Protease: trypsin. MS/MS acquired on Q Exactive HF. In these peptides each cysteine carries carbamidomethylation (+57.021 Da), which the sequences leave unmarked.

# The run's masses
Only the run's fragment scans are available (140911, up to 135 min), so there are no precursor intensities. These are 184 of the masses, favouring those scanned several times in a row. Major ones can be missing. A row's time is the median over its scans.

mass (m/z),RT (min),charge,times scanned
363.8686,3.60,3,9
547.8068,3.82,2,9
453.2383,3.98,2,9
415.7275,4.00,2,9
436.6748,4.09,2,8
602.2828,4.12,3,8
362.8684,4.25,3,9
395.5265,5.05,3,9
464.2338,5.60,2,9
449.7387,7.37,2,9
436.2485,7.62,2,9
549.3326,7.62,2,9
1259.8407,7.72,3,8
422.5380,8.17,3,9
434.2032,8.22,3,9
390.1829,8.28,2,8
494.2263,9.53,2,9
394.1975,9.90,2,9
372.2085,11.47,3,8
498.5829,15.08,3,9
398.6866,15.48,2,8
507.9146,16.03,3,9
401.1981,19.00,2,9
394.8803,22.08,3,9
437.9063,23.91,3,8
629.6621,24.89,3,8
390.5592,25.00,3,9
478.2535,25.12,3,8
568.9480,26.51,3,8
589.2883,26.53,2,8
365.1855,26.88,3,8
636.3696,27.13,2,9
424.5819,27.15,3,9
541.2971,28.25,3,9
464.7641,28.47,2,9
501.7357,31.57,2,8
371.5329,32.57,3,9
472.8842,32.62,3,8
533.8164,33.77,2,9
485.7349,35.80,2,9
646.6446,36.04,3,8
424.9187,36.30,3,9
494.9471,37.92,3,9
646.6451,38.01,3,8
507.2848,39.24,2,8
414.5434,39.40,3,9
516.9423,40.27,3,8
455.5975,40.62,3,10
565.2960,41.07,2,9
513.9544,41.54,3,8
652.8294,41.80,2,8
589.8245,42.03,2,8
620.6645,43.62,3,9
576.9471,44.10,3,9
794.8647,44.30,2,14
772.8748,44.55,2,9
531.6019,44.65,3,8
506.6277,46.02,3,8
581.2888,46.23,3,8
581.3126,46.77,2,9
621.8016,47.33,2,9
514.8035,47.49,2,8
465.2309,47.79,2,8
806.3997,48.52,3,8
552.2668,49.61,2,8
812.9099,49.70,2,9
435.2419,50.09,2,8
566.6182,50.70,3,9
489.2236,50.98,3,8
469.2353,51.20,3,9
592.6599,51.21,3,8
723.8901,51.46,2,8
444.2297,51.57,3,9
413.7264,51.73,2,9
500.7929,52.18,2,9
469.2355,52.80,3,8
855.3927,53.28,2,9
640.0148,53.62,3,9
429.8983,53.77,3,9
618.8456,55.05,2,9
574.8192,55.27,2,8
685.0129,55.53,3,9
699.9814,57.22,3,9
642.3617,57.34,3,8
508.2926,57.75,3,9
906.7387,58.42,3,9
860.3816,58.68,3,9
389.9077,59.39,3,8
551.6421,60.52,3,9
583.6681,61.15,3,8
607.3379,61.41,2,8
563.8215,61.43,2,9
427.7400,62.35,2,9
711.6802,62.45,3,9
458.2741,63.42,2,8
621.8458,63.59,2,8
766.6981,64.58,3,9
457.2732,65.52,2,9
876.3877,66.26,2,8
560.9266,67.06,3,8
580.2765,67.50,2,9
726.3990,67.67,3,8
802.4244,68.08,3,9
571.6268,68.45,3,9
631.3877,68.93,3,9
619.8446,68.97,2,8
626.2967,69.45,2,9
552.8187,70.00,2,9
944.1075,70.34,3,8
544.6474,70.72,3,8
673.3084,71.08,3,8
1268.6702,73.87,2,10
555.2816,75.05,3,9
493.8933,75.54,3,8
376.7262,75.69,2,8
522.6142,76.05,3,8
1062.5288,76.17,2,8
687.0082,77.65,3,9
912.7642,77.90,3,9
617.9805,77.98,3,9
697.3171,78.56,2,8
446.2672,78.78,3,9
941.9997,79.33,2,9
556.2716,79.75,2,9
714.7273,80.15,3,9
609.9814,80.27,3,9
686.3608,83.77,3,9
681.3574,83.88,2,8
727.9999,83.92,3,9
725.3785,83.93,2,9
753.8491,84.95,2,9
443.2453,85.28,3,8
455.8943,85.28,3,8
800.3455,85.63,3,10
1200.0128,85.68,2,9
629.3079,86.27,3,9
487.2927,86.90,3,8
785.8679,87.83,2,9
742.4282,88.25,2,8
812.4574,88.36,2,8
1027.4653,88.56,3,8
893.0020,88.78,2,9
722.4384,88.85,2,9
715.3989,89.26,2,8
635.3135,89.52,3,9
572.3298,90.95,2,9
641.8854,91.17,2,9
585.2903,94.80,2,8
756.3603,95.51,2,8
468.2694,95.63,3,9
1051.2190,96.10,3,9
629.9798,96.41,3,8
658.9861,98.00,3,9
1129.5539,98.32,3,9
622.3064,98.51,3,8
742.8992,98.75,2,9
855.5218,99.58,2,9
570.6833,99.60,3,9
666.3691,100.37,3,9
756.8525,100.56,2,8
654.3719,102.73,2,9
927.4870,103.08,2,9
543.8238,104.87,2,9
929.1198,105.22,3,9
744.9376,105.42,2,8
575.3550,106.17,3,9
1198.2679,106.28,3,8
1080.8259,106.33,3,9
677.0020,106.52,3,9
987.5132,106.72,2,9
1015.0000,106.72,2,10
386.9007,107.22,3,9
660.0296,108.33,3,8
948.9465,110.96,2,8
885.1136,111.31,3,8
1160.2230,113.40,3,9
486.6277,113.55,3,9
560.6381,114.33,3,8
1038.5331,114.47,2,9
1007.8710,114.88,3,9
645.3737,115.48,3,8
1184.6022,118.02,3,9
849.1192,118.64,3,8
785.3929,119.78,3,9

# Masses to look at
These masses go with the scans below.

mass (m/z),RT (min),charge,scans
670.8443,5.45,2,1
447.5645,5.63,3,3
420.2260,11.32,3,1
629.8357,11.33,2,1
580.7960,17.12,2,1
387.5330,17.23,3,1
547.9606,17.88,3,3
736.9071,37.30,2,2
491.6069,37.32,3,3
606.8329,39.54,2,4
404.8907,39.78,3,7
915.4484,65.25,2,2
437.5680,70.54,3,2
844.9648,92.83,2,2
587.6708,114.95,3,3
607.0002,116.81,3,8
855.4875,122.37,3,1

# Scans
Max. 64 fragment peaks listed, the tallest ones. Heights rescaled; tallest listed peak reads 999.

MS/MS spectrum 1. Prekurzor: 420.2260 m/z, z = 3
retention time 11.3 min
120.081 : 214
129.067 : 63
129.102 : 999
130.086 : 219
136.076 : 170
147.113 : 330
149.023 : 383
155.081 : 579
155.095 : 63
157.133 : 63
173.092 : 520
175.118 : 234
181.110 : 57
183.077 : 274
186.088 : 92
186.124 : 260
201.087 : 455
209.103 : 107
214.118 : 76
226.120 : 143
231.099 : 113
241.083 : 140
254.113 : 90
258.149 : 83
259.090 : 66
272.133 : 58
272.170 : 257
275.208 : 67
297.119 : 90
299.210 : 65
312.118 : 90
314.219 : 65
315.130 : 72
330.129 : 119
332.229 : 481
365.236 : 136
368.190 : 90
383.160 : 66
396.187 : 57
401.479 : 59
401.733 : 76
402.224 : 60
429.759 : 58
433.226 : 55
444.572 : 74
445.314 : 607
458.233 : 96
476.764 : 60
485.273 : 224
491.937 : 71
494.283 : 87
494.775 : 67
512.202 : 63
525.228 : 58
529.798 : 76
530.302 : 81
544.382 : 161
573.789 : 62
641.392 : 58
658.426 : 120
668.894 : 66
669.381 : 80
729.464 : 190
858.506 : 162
Annotated peaks: y1+ +K = 147.113; y2+ +K = 275.208; y3+ +G = 332.229; y4+ +I = 445.314; y5+ +V = 544.382; y6+ +N = 658.426; y7+ +A = 729.464; y7++ = 365.236; y8+ +E = 858.506; y8++ = 429.759; y9++ +E = 494.283; y10++ +A = 529.798; b2+ +EA = 201.087; y1-H2O+ = 129.102; y1-NH3+ = 130.086; y3-H2O+ = 314.219; y9-H2O++ = 485.273; b2-H2O+ = 183.077; b3-H2O+ = 254.113; b4-H2O+ = 383.160; b5-H2O+ = 512.202; a2+ = 173.092; int. AN = 186.088; int. GK = 186.124; int. NV = 214.118; int. EAN-H2O = 297.119; int. IGK = 299.210; int. AEE-H2O = 312.118; int. EAN = 315.130; int. AEE = 330.129; y10++ M+1 = 530.302
Leading candidate: EAAEEANVIGKK, probability 99%

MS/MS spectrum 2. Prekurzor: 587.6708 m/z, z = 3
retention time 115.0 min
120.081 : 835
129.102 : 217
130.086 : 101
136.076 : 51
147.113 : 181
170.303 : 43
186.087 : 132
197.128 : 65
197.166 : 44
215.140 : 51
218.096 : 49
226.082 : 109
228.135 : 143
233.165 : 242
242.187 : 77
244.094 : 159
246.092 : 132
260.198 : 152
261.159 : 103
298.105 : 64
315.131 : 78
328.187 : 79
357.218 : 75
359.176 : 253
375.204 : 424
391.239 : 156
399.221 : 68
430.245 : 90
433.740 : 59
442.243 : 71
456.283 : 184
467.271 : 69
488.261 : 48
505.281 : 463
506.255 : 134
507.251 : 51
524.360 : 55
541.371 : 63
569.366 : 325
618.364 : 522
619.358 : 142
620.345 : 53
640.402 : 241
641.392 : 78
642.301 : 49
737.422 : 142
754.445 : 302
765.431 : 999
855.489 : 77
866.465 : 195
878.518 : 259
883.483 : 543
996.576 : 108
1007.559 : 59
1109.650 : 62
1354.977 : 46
Annotated peaks: -
Leading candidate: no confident match

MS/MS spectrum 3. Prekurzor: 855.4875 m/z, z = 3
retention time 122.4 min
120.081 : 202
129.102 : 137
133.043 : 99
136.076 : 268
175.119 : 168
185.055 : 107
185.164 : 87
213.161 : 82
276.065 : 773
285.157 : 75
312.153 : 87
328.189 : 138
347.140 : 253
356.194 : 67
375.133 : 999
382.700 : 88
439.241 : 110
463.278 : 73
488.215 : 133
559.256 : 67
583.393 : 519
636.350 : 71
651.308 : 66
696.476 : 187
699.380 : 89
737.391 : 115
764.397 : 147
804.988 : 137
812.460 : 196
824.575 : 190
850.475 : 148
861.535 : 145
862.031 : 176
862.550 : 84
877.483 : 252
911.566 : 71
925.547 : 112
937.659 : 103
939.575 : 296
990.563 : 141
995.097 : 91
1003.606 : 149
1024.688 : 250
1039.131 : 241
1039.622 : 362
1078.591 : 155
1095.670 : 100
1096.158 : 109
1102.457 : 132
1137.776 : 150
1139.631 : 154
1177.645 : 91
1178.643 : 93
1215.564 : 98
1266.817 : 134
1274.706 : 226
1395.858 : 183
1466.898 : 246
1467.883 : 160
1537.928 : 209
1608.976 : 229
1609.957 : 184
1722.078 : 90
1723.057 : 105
Annotated peaks: y1+ +R = 175.119; y5+ = 583.393; y6+ +I = 696.476; y7+ +K = 824.575; y8+ +L = 937.659; y9+ +S = 1024.688; y10+ +L = 1137.776; y11+ +E = 1266.817; y12+ +E = 1395.858; y13+ +A = 1466.898; y14+ +A = 1537.928; y15+ +A = 1608.976; y15++ = 804.988; y16++ +I = 861.535; y18++ +GV = 939.575; y19++ +Q = 1003.606; y20++ +A = 1039.131; y21++ +I = 1095.670; b2+ +CD = 276.065; b3+ +V = 375.133; b4+ +I = 488.215; b5+ +A = 559.256; y19-NH3++ = 995.097; a1+ = 133.043; a3+ = 347.140; int. VI-CO = 185.164; int. VI = 213.161; int. QGV = 285.157; int. DVI = 328.189; int. AQGV = 356.194; y16++ M+1 = 862.031
Leading candidate: CDVIAQGVIAAAEELSLKIPIVVR, probability 99%

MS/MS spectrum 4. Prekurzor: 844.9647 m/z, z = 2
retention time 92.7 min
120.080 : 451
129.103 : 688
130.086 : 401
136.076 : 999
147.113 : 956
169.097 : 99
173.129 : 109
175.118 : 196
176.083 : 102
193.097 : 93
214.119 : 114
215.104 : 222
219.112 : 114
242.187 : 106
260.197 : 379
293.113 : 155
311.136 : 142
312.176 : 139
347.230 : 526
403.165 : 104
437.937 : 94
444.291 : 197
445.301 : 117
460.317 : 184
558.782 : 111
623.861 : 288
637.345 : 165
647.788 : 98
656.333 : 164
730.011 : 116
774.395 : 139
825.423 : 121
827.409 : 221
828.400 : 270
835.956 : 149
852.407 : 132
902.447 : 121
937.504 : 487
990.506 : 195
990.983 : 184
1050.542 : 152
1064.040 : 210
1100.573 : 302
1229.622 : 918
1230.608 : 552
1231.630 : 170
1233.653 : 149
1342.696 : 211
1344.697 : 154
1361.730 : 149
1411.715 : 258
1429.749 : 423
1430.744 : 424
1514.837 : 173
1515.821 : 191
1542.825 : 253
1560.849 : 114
Annotated peaks: y1+ +K = 147.113; y2+ +L = 260.197; y3+ +S = 347.230; y4+ +L = 460.317; y11++ = 623.861; y12+ +D = 1361.730; b2+ +(ac)-AT = 215.104; b6+ = 656.333; b9+ +PAL = 937.504; b10+ +Y = 1100.573; b11+ +E = 1229.622; b12+ +L = 1342.696; b13+ +S = 1429.749; b14+ +L = 1542.825; y1-H2O+ = 129.103; y1-NH3+ = 130.086; y2-H2O+ = 242.187; y12-NH3+ = 1344.697; b13-H2O+ = 1411.715; prec-H2O++ = 835.956; int. PA = 169.097; int. YE = 293.113; Y immonium = 136.076; b13+ M+1 = 1430.744
Leading candidate: (ac)-ATIDGRPALYELSLK, probability 99%

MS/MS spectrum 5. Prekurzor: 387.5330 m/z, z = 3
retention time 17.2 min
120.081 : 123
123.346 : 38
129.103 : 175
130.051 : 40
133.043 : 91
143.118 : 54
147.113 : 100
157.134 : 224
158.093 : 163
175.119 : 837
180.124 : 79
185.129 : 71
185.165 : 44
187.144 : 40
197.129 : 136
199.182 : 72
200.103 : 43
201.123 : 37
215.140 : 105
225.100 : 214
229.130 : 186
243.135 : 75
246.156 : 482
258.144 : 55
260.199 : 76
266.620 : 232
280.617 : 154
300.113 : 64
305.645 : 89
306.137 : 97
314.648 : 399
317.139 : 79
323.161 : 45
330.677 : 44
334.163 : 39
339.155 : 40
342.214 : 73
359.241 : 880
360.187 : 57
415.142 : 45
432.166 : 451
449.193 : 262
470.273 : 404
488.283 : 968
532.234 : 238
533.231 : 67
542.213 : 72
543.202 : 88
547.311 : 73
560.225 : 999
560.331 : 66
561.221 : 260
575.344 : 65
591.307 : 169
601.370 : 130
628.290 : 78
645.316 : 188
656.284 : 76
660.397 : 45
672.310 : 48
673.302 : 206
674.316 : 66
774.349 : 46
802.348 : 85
Annotated peaks: y1+ +R = 175.119; y2+ +A = 246.156; y3+ +L = 359.241; y3++ = 180.124; y4+ +E = 488.283; y5+ +L = 601.370; b2+ +CR = 317.139; b3+ +D = 432.166; b4+ +Q = 560.225; b4++ = 280.617; b6+ +LE = 802.348; y1-NH3+ = 158.093; y2-NH3+ = 229.130; y3-NH3+ = 342.214; y4-H2O+ = 470.273; b2-NH3+ = 300.113; b3-NH3+ = 415.142; b4-H2O+ = 542.213; b4-NH3+ = 543.202; b5-NH3+ = 656.284; a1+ = 133.043; a4+ = 532.234; int. LA-CO = 157.134; int. LA = 185.129; int. LE-CO = 215.140; int. LE = 243.135
Leading candidate: CRDQLELAR, probability 99%

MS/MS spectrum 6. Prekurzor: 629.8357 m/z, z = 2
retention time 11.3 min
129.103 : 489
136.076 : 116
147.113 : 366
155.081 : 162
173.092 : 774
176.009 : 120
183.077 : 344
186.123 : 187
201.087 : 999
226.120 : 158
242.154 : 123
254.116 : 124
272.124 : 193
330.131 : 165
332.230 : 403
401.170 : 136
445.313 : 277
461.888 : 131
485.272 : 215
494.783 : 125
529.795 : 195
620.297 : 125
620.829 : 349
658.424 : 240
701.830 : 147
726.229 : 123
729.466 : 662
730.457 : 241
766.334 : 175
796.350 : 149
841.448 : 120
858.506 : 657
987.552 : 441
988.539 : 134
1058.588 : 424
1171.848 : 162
Same neutral mass as scan 1, at another charge and at about the same time. Shared peaks include that scan's b2+, y1+, y3+, y4+, y6+, y7+, y8+ and y10++.
Annotated peaks: y1+ +K = 147.113; y3+ +GK = 332.230; y4+ +I = 445.313; y6+ +NV = 658.424; y7+ +A = 729.466; y8+ +E = 858.506; y9+ +E = 987.552; y10+ +A = 1058.588; y10++ = 529.795; b2+ +EA = 201.087; b3+ +A = 272.124; b4+ +E = 401.170; y1-H2O+ = 129.103; y9-H2O++ = 485.272; b2-H2O+ = 183.077; b3-H2O+ = 254.116; b8-H2O+ = 796.350; a2+ = 173.092; prec-H2O++ = 620.829; int. GK = 186.123; int. AEE = 330.131
Leading candidate: EAAEEANVIGKK, probability 99%

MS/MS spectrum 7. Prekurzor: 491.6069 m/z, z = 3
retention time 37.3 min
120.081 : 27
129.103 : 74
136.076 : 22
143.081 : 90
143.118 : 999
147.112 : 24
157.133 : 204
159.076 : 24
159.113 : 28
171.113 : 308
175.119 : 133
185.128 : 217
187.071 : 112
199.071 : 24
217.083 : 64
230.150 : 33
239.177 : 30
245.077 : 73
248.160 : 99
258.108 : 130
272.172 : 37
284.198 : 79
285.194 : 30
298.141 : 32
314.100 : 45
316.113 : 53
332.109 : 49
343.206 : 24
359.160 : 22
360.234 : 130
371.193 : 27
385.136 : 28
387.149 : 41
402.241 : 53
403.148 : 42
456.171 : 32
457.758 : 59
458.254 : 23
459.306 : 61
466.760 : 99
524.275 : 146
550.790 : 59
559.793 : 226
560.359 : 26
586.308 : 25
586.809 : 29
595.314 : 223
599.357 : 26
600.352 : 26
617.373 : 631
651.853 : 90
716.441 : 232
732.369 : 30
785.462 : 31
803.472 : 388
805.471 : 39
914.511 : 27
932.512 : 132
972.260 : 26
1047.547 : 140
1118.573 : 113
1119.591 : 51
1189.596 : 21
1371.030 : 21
Annotated peaks: y1+ +R = 175.119; y3+ +GK = 360.234; y4+ +V = 459.306; y5+ +T = 560.359; y6+ +G = 617.373; y7+ +V = 716.441; y8+ +S = 803.472; y8++ = 402.241; y9+ +E = 932.512; y9++ = 466.760; y10+ +D = 1047.547; y10++ = 524.275; y11+ +A = 1118.573; y11++ = 559.793; y12++ +A = 595.314; y13++ +L = 651.853; b2+ +GI = 171.113; b3+ +L = 284.198; y3-NH3+ = 343.206; y6-H2O+ = 599.357; y6-NH3+ = 600.352; y8-H2O+ = 785.462; y9-H2O+ = 914.511; y9-H2O++ = 457.758; y9-NH3++ = 458.254; y11-H2O++ = 550.790; y12-H2O++ = 586.308; a2+ = 143.118; int. AA = 143.081; int. LA-CO = 157.133; int. GT = 159.076; int. LA = 185.128; int. AD = 187.071; int. ES-H2O = 199.071; int. ES = 217.083; int. DE = 245.077; int. AAD = 258.108; int. VGK = 285.194; int. DES-H2O = 314.100; int. ADE = 316.113; int. DES = 332.109; int. LAAD = 371.193; int. AADE = 387.149; int. ADES = 403.148; y12-H2O++ M+1 = 586.809
Leading candidate: GILAADESVGTVGKR, probability 99%

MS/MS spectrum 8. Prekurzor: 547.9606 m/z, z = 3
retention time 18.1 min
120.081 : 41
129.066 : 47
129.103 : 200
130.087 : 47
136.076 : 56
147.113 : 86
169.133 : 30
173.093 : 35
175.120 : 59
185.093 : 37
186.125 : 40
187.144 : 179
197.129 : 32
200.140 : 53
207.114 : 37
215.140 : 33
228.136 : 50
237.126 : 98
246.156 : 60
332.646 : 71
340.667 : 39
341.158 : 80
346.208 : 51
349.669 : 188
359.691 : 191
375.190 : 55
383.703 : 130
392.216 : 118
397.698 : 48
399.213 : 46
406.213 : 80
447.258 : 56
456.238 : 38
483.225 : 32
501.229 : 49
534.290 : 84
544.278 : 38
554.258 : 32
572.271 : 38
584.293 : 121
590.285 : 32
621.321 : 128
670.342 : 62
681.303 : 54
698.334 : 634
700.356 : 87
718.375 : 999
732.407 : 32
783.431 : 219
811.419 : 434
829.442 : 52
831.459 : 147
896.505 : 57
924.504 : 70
Annotated peaks: y1+ +K = 147.113; y4+ +GAA = 346.208; y5+ +T = 447.258; y6+ +S = 534.290; y7+ +S = 621.321; y8+ +P = 718.375; y8++ = 359.691; y9+ +I = 831.459; b5+ = 399.213; b7+ +GQ = 584.293; b8+ +N = 698.334; b8++ = 349.669; b9+ +I = 811.419; b9++ = 406.213; b10+ +I = 924.504; y1-H2O+ = 129.103; y1-NH3+ = 130.087; y2-H2O+ = 200.140; b8-NH3+ = 681.303; b8-H2O++ = 340.667; b8-NH3++ = 341.158; b9-NH3++ = 397.698; a8+ = 670.342; a10+ = 896.505; int. GA = 129.066; int. PS = 185.093; int. NI = 228.136; int. PSSTGA = 501.229
Leading candidate: GGRGAGQNIIPSSTGAAK, probability 99%

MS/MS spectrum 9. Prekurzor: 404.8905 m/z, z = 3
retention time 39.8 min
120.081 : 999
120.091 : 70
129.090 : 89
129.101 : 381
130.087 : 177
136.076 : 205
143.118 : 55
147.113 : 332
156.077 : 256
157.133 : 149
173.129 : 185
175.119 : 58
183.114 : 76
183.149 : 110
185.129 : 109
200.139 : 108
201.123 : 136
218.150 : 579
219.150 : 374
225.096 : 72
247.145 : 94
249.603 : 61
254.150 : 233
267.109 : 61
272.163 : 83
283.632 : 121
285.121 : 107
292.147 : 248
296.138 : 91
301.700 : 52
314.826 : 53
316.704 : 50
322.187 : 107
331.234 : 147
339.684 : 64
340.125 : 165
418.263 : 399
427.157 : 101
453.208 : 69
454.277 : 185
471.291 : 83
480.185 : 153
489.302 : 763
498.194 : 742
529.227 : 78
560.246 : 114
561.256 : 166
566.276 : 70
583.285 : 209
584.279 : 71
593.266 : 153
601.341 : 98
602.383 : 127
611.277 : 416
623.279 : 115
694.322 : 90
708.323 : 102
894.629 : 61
Annotated peaks: y1+ +K = 147.113; y2+ +A = 218.150; y3+ +I = 331.234; y4+ +S = 418.263; y5+ +A = 489.302; y6+ +L = 602.383; y6++ = 301.700; b3+ +ASH = 296.138; b5+ +SD = 498.194; b5++ = 249.603; b6+ +I = 611.277; y1-H2O+ = 129.101; y1-NH3+ = 130.087; y2-H2O+ = 200.139; y2-NH3+ = 201.123; y5-H2O+ = 471.291; b5-H2O+ = 480.185; b6-H2O+ = 593.266; a6+ = 583.285; int. LA-CO = 157.133; int. LA = 185.129; int. SH = 225.096; int. LAS-H2O = 254.150; int. LAS = 272.163; int. HSD = 340.125; int. SHSD = 427.157; int. HSDI = 453.208
Leading candidate: ASHSDILASIAK, probability 99%

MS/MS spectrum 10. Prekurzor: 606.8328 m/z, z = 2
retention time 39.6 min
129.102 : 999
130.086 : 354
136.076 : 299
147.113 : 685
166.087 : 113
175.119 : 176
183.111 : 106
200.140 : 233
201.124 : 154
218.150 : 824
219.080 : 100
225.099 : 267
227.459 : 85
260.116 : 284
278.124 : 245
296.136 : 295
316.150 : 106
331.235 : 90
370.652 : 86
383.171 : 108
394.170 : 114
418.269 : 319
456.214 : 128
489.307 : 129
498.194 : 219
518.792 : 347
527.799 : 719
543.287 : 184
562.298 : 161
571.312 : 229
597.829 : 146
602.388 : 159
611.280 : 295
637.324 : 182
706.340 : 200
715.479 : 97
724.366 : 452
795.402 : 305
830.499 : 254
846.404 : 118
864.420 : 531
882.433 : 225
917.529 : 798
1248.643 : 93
Same neutral mass as scan 9, in a different charge state and at about the same time. The peaks in common include that scan's b5+, b6+, y1+, y2+, y3+, y4+, y5+ and y6+.
Annotated peaks: y1+ +K = 147.113; y2+ +A = 218.150; y3+ +I = 331.235; y4+ +S = 418.269; y5+ +A = 489.307; y6+ +L = 602.388; y7+ +I = 715.479; y8+ +D = 830.499; y9+ +S = 917.529; y10++ +H = 527.799; y11++ +S = 571.312; b3+ +ASH = 296.136; b4+ +S = 383.171; b5+ +D = 498.194; b6+ +I = 611.280; b7+ +L = 724.366; b8+ +A = 795.402; b9+ +S = 882.433; y1-H2O+ = 129.102; y1-NH3+ = 130.086; y2-H2O+ = 200.140; y2-NH3+ = 201.124; y10-H2O++ = 518.792; b3-H2O+ = 278.124; b9-H2O+ = 864.420; prec-H2O++ = 597.829; int. SH = 225.099; int. SDI = 316.150
Leading candidate: ASHSDILASIAK, probability 99%

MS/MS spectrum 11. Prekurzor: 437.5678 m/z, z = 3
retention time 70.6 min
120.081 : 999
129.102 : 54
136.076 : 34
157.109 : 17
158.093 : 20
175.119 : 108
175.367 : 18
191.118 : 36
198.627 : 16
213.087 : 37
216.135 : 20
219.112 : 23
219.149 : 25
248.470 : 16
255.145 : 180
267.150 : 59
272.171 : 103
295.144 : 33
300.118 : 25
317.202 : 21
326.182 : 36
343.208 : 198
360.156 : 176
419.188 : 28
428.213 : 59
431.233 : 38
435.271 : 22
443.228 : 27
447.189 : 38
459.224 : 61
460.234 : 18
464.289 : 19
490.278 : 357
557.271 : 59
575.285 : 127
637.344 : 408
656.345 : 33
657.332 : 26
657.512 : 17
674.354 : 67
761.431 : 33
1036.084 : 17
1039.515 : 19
Annotated peaks: y1+ +R = 175.119; y2+ +P = 272.171; y3+ +A = 343.208; y4+ +F = 490.278; y5+ +F = 637.344; b4+ = 428.213; b5+ +F = 575.285; b6+ +V = 674.354; b9+ +FFA = 1039.515; y1-H2O+ = 157.109; y1-NH3+ = 158.093; y2-NH3+ = 255.145; y3-NH3+ = 326.182; b5-H2O+ = 557.271; b6-H2O+ = 656.345; int. FA-CO = 191.118; int. FA = 219.112; int. FF-CO = 267.150; int. FF = 295.144; int. AP(ox)D = 300.118; int. AP(ox)DF = 447.189; F immonium = 120.081
Leading candidate: KAP(ox)DFVFFAPR, probability 65%

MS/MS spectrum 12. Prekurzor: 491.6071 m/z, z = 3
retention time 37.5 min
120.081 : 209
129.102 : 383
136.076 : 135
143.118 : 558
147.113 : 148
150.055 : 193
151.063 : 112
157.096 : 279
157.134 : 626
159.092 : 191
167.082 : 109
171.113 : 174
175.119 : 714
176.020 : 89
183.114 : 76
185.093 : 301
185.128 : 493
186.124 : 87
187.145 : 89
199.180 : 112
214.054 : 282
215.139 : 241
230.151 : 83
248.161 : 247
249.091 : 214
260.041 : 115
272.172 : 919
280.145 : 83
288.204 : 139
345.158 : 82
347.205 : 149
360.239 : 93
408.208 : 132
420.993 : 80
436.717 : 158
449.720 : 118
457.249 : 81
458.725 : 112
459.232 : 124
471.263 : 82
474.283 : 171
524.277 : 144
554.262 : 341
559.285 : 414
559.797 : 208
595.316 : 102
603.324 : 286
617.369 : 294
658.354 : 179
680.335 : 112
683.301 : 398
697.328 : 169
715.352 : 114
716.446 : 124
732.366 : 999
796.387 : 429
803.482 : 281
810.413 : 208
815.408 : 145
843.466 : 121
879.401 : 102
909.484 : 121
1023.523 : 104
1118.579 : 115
The same precursor as scan 7 and at about the same time. The peaks in common include scan 7's y3+, y6+, y7+, y8+, y10++, y11+, y11++ and y12++.
Annotated peaks: y1+ +R = 175.119; y3+ +GK = 360.239; y6+ +GTV = 617.369; y7+ +V = 716.446; y8+ +S = 803.482; y10++ +DE = 524.277; y11+ +A = 1118.579; y11++ = 559.797; y12++ +A = 595.316; b2+ +GI = 171.113; y5-NH3++ = 272.172; a2+ = 143.118
Leading candidate: GILAADESVGTVGKR, probability 99%

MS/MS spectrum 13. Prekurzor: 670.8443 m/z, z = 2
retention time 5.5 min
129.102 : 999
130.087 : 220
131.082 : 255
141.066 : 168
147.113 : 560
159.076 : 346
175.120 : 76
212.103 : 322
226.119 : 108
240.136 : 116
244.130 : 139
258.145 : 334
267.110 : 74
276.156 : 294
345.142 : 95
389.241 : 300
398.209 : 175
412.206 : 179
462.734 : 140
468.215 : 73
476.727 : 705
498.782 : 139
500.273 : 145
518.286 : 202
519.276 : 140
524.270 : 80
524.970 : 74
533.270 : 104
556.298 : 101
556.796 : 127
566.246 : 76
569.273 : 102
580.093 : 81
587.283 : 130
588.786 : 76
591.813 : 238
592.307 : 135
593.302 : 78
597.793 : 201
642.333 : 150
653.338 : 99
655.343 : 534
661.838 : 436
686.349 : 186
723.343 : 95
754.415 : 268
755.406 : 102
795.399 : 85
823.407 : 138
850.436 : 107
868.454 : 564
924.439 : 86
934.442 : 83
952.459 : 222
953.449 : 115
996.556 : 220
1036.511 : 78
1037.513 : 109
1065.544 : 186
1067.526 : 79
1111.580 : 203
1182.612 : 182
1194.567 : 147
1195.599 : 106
Annotated peaks: y1+ +K = 147.113; y2+ +E = 276.156; y3+ +L = 389.241; y4+ +E = 518.286; y5+ +H = 655.343; y6+ +V = 754.415; y7+ +N = 868.454; y8+ +K = 996.556; y8++ = 498.782; y9+ +D = 1111.580; y9++ = 556.298; y10+ +A = 1182.612; y10++ = 591.813; y11++ +T = 642.333; b2+ +GT = 159.076; b4+ +AD = 345.142; b6+ +KN = 587.283; b7+ +V = 686.349; b8+ +H = 823.407; b8++ = 412.206; b9+ +E = 952.459; b9++ = 476.727; b10+ +L = 1065.544; b10++ = 533.270; b11+ +E = 1194.567; b11++ = 597.793; y1-H2O+ = 129.102; y1-NH3+ = 130.087; y2-H2O+ = 258.145; y4-H2O+ = 500.273; y7-H2O+ = 850.436; b2-H2O+ = 141.066; b3-H2O+ = 212.103; b6-H2O+ = 569.273; b9-H2O+ = 934.442; b9-NH3++ = 468.215; b10-H2O++ = 524.270; b11-H2O++ = 588.786; a2+ = 131.082; prec-H2O++ = 661.838; int. DK = 244.130; int. HE = 267.110; y9++ M+1 = 556.796
Leading candidate: GTADKNVHELEK, probability 99%

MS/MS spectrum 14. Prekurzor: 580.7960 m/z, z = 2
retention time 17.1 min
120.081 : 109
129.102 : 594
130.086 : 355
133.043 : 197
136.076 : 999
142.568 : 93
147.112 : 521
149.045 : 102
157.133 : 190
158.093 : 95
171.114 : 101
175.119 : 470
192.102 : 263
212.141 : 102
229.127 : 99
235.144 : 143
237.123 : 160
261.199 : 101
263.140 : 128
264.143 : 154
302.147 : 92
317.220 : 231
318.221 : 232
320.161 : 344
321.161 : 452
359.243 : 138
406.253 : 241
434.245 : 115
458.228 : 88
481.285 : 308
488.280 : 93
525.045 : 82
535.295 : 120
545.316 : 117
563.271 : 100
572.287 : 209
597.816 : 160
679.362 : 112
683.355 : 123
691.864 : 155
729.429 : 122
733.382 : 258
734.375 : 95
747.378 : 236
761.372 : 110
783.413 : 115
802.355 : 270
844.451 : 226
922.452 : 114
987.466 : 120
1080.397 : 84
Same neutral mass as scan 5, in a different charge state and at about the same time. The peaks in common include that scan's b6+, y1+, y3+ and y4+.
Annotated peaks: y1+ +R = 175.119; y3+ +LA = 359.243; y4+ +E = 488.280; y6+ +QL = 729.429; y7+ +D = 844.451; b6+ = 802.355; b7++ +L = 458.228; y1-NH3+ = 158.093; y2-NH3+ = 229.127; a1+ = 133.043; prec-NH3++ = 572.287
Leading candidate: CRDQLELAR, probability 98%

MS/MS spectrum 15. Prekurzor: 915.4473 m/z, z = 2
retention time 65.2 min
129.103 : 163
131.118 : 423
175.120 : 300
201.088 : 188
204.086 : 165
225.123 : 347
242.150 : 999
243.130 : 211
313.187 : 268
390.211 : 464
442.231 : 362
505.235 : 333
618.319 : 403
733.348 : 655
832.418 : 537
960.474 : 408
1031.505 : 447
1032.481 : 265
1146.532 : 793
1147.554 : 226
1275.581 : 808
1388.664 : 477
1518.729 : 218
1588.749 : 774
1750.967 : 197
Annotated peaks: y1+ +R = 175.120; y3+ +TN = 390.211; y4+ +D = 505.235; y5+ +I = 618.319; y6+ +D = 733.348; y7+ +V = 832.418; y8+ +Q = 960.474; y9+ +A = 1031.505; y10+ +D = 1146.532; y11+ +E = 1275.581; y12+ +L = 1388.664; y14+ +AE = 1588.749; b2+ +LQ = 242.150; b3+ +A = 313.187; b4+ +E = 442.231; b2-NH3+ = 225.123; int. AE = 201.088
Leading candidate: LQAELEDAQVDIDTNR, probability 99%

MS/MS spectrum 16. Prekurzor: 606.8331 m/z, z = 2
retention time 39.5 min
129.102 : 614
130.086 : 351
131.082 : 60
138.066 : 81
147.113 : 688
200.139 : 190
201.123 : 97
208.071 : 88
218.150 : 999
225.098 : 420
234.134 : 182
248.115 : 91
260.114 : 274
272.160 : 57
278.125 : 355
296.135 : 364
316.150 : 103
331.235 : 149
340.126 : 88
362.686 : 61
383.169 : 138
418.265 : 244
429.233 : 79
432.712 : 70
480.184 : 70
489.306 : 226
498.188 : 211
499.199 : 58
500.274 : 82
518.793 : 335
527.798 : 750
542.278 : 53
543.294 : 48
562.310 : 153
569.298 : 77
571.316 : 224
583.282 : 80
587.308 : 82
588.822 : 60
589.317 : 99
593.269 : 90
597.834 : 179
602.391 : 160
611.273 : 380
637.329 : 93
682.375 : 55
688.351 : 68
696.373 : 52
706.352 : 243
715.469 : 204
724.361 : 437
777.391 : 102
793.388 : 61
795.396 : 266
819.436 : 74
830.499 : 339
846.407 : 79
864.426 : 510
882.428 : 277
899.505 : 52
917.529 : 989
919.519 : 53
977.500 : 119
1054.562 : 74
Same precursor as scan 10 and at about the same time. The peaks in common include that scan's y4+, y5+, y6+, y7+, y8+, y9+, y10++ and y11++.
Annotated peaks: y1+ +K = 147.113; y2+ +A = 218.150; y3+ +I = 331.235; y4+ +S = 418.265; y5+ +A = 489.306; y6+ +L = 602.391; y7+ +I = 715.469; y8+ +D = 830.499; y9+ +S = 917.529; y10++ +H = 527.798; y11++ +S = 571.316; b3+ +ASH = 296.135; b4+ +S = 383.169; b5+ +D = 498.188; b6+ +I = 611.273; b7+ +L = 724.361; b7++ = 362.686; b8+ +A = 795.396; b9+ +S = 882.428; y1-H2O+ = 129.102; y1-NH3+ = 130.086; y2-H2O+ = 200.139; y2-NH3+ = 201.123; y9-H2O+ = 899.505; y10-H2O++ = 518.793; y11-H2O++ = 562.310; b3-H2O+ = 278.125; b5-H2O+ = 480.184; b6-H2O+ = 593.269; b7-H2O+ = 706.352; b8-H2O+ = 777.391; b9-H2O+ = 864.426; b9-H2O++ = 432.712; b10-H2O+ = 977.500; a2+ = 131.082; a6+ = 583.282; prec-H2O++ = 597.834; int. SH = 225.098; int. LAS = 272.160; int. SDI = 316.150; int. HSD = 340.126; int. SDIL = 429.233
Leading candidate: ASHSDILASIAK, probability 99%

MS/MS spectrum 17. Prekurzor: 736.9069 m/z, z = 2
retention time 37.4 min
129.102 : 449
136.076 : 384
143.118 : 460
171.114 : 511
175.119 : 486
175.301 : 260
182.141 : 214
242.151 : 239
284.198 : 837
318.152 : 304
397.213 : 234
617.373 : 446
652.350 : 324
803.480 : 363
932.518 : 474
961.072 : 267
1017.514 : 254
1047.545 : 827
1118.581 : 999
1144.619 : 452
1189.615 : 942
The same neutral mass as scan 12, at another charge and at about the same time. Shared peaks include scan 12's b2+, y1+, y6+, y8+ and y11+.
Annotated peaks: y1+ +R = 175.119; y6+ = 617.373; y8+ +SV = 803.480; y9+ +E = 932.518; y10+ +D = 1047.545; y11+ +A = 1118.581; y12+ +A = 1189.615; b2+ +GI = 171.114; b3+ +L = 284.198; a2+ = 143.118
Leading candidate: GILAADESVGTVGKR, probability 99%

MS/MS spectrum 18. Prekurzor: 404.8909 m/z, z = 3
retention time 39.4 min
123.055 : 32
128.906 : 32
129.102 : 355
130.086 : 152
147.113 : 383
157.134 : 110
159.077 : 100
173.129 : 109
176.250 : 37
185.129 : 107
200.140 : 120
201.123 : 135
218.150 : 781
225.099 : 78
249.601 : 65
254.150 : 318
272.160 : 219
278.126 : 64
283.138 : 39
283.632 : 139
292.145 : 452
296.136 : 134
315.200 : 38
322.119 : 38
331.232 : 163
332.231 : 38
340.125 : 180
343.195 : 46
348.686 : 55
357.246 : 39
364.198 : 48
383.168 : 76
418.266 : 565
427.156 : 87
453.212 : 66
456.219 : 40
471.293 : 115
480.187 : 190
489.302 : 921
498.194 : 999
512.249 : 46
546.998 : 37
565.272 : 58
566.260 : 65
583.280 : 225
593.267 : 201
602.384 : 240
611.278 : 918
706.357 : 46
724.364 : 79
The same neutral mass as scan 10, at another charge and at about the same time. Recurring here: that scan's b6+, b7+, y1+, y2+, y3+, y4+, y5+ and y6+.
Annotated peaks: y1+ +K = 147.113; y2+ +A = 218.150; y3+ +I = 331.232; y4+ +S = 418.266; y5+ +A = 489.302; y6+ +L = 602.384; b2+ +AS = 159.077; b3+ +H = 296.136; b4+ +S = 383.168; b5+ +D = 498.194; b5++ = 249.601; b6+ +I = 611.278; b7+ +L = 724.364; y1-H2O+ = 129.102; y1-NH3+ = 130.086; y2-H2O+ = 200.140; y2-NH3+ = 201.123; y5-H2O+ = 471.293; b3-H2O+ = 278.126; b5-H2O+ = 480.187; b6-H2O+ = 593.267; b7-H2O+ = 706.357; a6+ = 583.280; int. LA-CO = 157.134; int. LA = 185.129; int. SH = 225.099; int. LAS-H2O = 254.150; int. LAS = 272.160; int. HSD = 340.125; int. ASIA = 343.195; int. SHSD = 427.156; int. HSDI = 453.212
Leading candidate: ASHSDILASIAK, probability 99%

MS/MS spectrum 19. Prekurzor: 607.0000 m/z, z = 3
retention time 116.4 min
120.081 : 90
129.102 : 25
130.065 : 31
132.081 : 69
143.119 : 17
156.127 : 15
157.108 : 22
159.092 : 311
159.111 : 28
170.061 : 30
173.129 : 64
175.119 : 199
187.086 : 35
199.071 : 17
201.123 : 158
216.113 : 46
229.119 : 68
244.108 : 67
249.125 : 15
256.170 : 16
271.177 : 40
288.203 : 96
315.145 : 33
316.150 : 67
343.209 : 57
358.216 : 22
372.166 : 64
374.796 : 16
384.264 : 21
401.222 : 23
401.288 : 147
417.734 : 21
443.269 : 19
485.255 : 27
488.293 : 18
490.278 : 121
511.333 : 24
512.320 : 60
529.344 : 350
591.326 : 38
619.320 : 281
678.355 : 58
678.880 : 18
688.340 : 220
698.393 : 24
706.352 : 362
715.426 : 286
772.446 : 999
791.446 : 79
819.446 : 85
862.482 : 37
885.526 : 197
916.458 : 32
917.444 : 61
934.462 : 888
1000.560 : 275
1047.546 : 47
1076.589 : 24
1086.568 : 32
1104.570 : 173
Annotated peaks: y1+ +R = 175.119; y2+ +L = 288.203; y3+ +L = 401.288; y4+ +Q = 529.344; y5+ +W = 715.426; y5++ = 358.216; y6+ +G = 772.446; y7+ +I = 885.526; y7++ = 443.269; y8+ +D = 1000.560; b3+ +RSV = 343.209; b4+ +F = 490.278; b5+ +E = 619.320; b6+ +S = 706.352; b8+ +LD = 934.462; b9+ +I = 1047.546; b10+ +G = 1104.570; y1-H2O+ = 157.108; y2-NH3+ = 271.177; y3-NH3+ = 384.264; y4-H2O+ = 511.333; y4-NH3+ = 512.320; y5-NH3+ = 698.393; b6-H2O+ = 688.340; b8-H2O+ = 916.458; b8-NH3+ = 917.444; b10-H2O+ = 1086.568; a5+ = 591.326; a6+ = 678.355; int. SL-CO = 173.129; int. SL = 201.123; int. GW-CO = 216.113; int. LD = 229.119; int. GW = 244.108; int. WQ = 315.145; int. SLD = 316.150; int. GWQ = 372.166; int. IGWQ = 485.255; F immonium = 120.081; W immonium = 159.092
Leading candidate: RSVFESLDIGWQLLR, probability 99%

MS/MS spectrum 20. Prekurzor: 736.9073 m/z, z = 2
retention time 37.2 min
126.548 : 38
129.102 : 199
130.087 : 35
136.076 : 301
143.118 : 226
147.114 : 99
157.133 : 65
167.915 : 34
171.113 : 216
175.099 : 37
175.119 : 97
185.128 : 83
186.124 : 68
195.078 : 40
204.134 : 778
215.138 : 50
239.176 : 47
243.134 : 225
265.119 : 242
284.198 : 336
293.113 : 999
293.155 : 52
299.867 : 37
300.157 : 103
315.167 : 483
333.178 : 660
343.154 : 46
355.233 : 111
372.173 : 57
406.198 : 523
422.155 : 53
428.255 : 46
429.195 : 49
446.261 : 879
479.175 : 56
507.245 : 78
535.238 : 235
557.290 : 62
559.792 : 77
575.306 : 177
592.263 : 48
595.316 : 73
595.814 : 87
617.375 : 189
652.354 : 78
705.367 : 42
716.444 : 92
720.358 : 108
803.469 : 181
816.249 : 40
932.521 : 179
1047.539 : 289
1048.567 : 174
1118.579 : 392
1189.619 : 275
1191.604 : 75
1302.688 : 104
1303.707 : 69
Same neutral mass as scan 12, in a different charge state and at about the same time. Recurring here: that scan's b2+, y1+, y6+, y7+, y8+, y11+, y11++ and y12++.
Annotated peaks: y1+ +R = 175.119; y6+ = 617.375; y7+ +V = 716.444; y8+ +S = 803.469; y9+ +E = 932.521; y10+ +D = 1047.539; y11+ +A = 1118.579; y11++ = 559.792; y12+ +A = 1189.619; y12++ = 595.316; y13+ +L = 1302.688; b2+ +GI = 171.113; b3+ +L = 284.198; b4+ +A = 355.233; a2+ = 143.118; int. GTVG = 315.167; y12++ M+1 = 595.814
Leading candidate: GILAADESVGTVGKR, probability 99%

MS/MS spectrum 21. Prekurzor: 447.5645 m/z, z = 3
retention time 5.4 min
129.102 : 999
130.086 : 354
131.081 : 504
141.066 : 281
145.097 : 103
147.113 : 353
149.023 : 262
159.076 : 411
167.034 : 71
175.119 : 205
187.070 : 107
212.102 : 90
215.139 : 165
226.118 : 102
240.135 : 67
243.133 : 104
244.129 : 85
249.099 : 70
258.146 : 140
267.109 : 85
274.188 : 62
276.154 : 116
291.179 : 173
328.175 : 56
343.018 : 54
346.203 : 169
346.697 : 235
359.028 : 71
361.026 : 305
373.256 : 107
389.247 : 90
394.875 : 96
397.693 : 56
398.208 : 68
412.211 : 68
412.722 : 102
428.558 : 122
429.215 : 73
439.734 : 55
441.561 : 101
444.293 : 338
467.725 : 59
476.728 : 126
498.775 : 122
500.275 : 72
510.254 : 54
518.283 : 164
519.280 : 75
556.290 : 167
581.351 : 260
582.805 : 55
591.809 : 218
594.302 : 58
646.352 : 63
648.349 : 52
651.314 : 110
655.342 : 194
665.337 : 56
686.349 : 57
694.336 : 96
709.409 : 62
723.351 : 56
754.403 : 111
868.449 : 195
The same neutral mass as scan 13, in a different charge state and at about the same time. Shared peaks include scan 13's y3+, y4+, y5+, y6+, y7+, y8++, y9++ and y10++.
Annotated peaks: y1+ +K = 147.113; y2+ +E = 276.154; y3+ +L = 389.247; y4+ +E = 518.283; y5+ +H = 655.342; y5++ = 328.175; y6+ +V = 754.403; y7+ +N = 868.449; y8++ +K = 498.775; y9++ +D = 556.290; y10++ +A = 591.809; y10+++ = 394.875; y11+++ +T = 428.558; b2+ +GT = 159.076; b7+ = 686.349; b8++ +H = 412.211; b9++ +E = 476.728; y1-H2O+ = 129.102; y1-NH3+ = 130.086; y2-H2O+ = 258.146; y4-H2O+ = 500.275; y10-H2O++ = 582.805; b2-H2O+ = 141.066; b3-H2O+ = 212.102; b9-H2O++ = 467.725; a2+ = 131.081; prec-H2O+++ = 441.561; int. AD = 187.070; int. EL-CO = 215.139; int. EL = 243.133; int. DK = 244.129; int. HE-H2O = 249.099; int. HE = 267.109
Leading candidate: GTADKNVHELEK, probability 99%

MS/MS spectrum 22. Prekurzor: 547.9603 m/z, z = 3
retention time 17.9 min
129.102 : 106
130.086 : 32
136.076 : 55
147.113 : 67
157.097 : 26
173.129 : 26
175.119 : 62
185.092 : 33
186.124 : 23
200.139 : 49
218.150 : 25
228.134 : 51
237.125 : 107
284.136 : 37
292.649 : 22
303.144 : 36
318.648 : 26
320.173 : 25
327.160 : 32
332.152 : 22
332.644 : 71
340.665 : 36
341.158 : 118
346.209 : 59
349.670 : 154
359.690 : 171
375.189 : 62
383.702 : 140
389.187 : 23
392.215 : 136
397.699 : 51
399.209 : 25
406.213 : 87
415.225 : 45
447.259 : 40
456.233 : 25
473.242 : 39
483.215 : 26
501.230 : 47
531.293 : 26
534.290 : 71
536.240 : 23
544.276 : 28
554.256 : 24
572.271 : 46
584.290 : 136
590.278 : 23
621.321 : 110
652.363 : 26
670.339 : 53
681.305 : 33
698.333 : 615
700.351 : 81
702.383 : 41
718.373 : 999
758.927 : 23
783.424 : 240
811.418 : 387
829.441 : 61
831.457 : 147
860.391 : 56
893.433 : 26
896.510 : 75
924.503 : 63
The same precursor as scan 8 and at about the same time. Shared peaks include scan 8's y1+, y4+, y5+, y6+, y7+, y8+, y8++ and y9+.
Annotated peaks: y1+ +K = 147.113; y2+ +A = 218.150; y4+ +GA = 346.209; y5+ +T = 447.259; y6+ +S = 534.290; y7+ +S = 621.321; y8+ +P = 718.373; y8++ = 359.690; y9+ +I = 831.457; b5+ = 399.209; b6+ +G = 456.233; b7+ +Q = 584.290; b7++ = 292.649; b8+ +N = 698.333; b8++ = 349.670; b9+ +I = 811.418; b9++ = 406.213; b10+ +I = 924.503; y1-H2O+ = 129.102; y1-NH3+ = 130.086; y2-H2O+ = 200.139; b7-NH3++ = 284.136; b8-NH3+ = 681.305; b8-H2O++ = 340.665; b8-NH3++ = 341.158; b9-NH3++ = 397.699; a8+ = 670.339; a9+ = 783.424; a10+ = 896.510; int. PS-CO = 157.097; int. PS = 185.092; int. NI = 228.134; int. PSSTGA = 501.230
Leading candidate: GGRGAGQNIIPSSTGAAK, probability 99%

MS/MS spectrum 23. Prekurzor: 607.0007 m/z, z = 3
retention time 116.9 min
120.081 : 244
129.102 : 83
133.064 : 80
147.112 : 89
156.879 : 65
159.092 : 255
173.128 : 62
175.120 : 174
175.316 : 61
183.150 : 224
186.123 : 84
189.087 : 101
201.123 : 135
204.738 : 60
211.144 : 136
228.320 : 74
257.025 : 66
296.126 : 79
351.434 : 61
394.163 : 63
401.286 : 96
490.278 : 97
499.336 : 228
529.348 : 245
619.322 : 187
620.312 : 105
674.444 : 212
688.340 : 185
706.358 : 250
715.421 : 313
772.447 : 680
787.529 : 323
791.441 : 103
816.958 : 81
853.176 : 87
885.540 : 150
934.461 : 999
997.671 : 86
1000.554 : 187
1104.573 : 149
The same precursor as scan 19. Shared peaks include scan 19's b10+, y1+, y3+, y4+, y5+, y6+, y7+ and y8+.
Annotated peaks: y1+ +R = 175.120; y3+ +LL = 401.286; y4+ +Q = 529.348; y5+ +W = 715.421; y6+ +G = 772.447; y7+ +I = 885.540; y8+ +D = 1000.554; b4+ = 490.278; b5+ +E = 619.322; b6+ +S = 706.358; b8+ +LD = 934.461; b10+ +IG = 1104.573; b6-H2O+ = 688.340; int. SL-CO = 173.128; int. SL = 201.123; F immonium = 120.081; W immonium = 159.092
Leading candidate: RSVFESLDIGWQLLR, probability 99%

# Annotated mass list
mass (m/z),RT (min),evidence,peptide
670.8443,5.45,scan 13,GTADKNVHELEK
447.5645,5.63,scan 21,GTADKNVHELEK
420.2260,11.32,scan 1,EAAEEANVIGKK
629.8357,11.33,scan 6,EAAEEANVIGKK
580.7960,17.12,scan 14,CRDQLELAR
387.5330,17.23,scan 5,CRDQLELAR
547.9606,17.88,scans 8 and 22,GGRGAGQNIIPSSTGAAK
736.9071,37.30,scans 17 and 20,GILAADESVGTVGKR
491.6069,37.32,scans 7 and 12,GILAADESVGTVGKR
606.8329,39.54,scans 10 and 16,ASHSDILASIAK
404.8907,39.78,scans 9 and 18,ASHSDILASIAK
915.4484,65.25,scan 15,LQAELEDAQVDIDTNR
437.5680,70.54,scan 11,KAP(ox)DFVFFAPR (uncertain)
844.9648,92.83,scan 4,(ac)-ATIDGRPALYELSLK
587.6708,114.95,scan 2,unknown
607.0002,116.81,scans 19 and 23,RSVFESLDIGWQLLR
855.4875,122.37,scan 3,CDVIAQGVIAAAEELSLKIPIVVR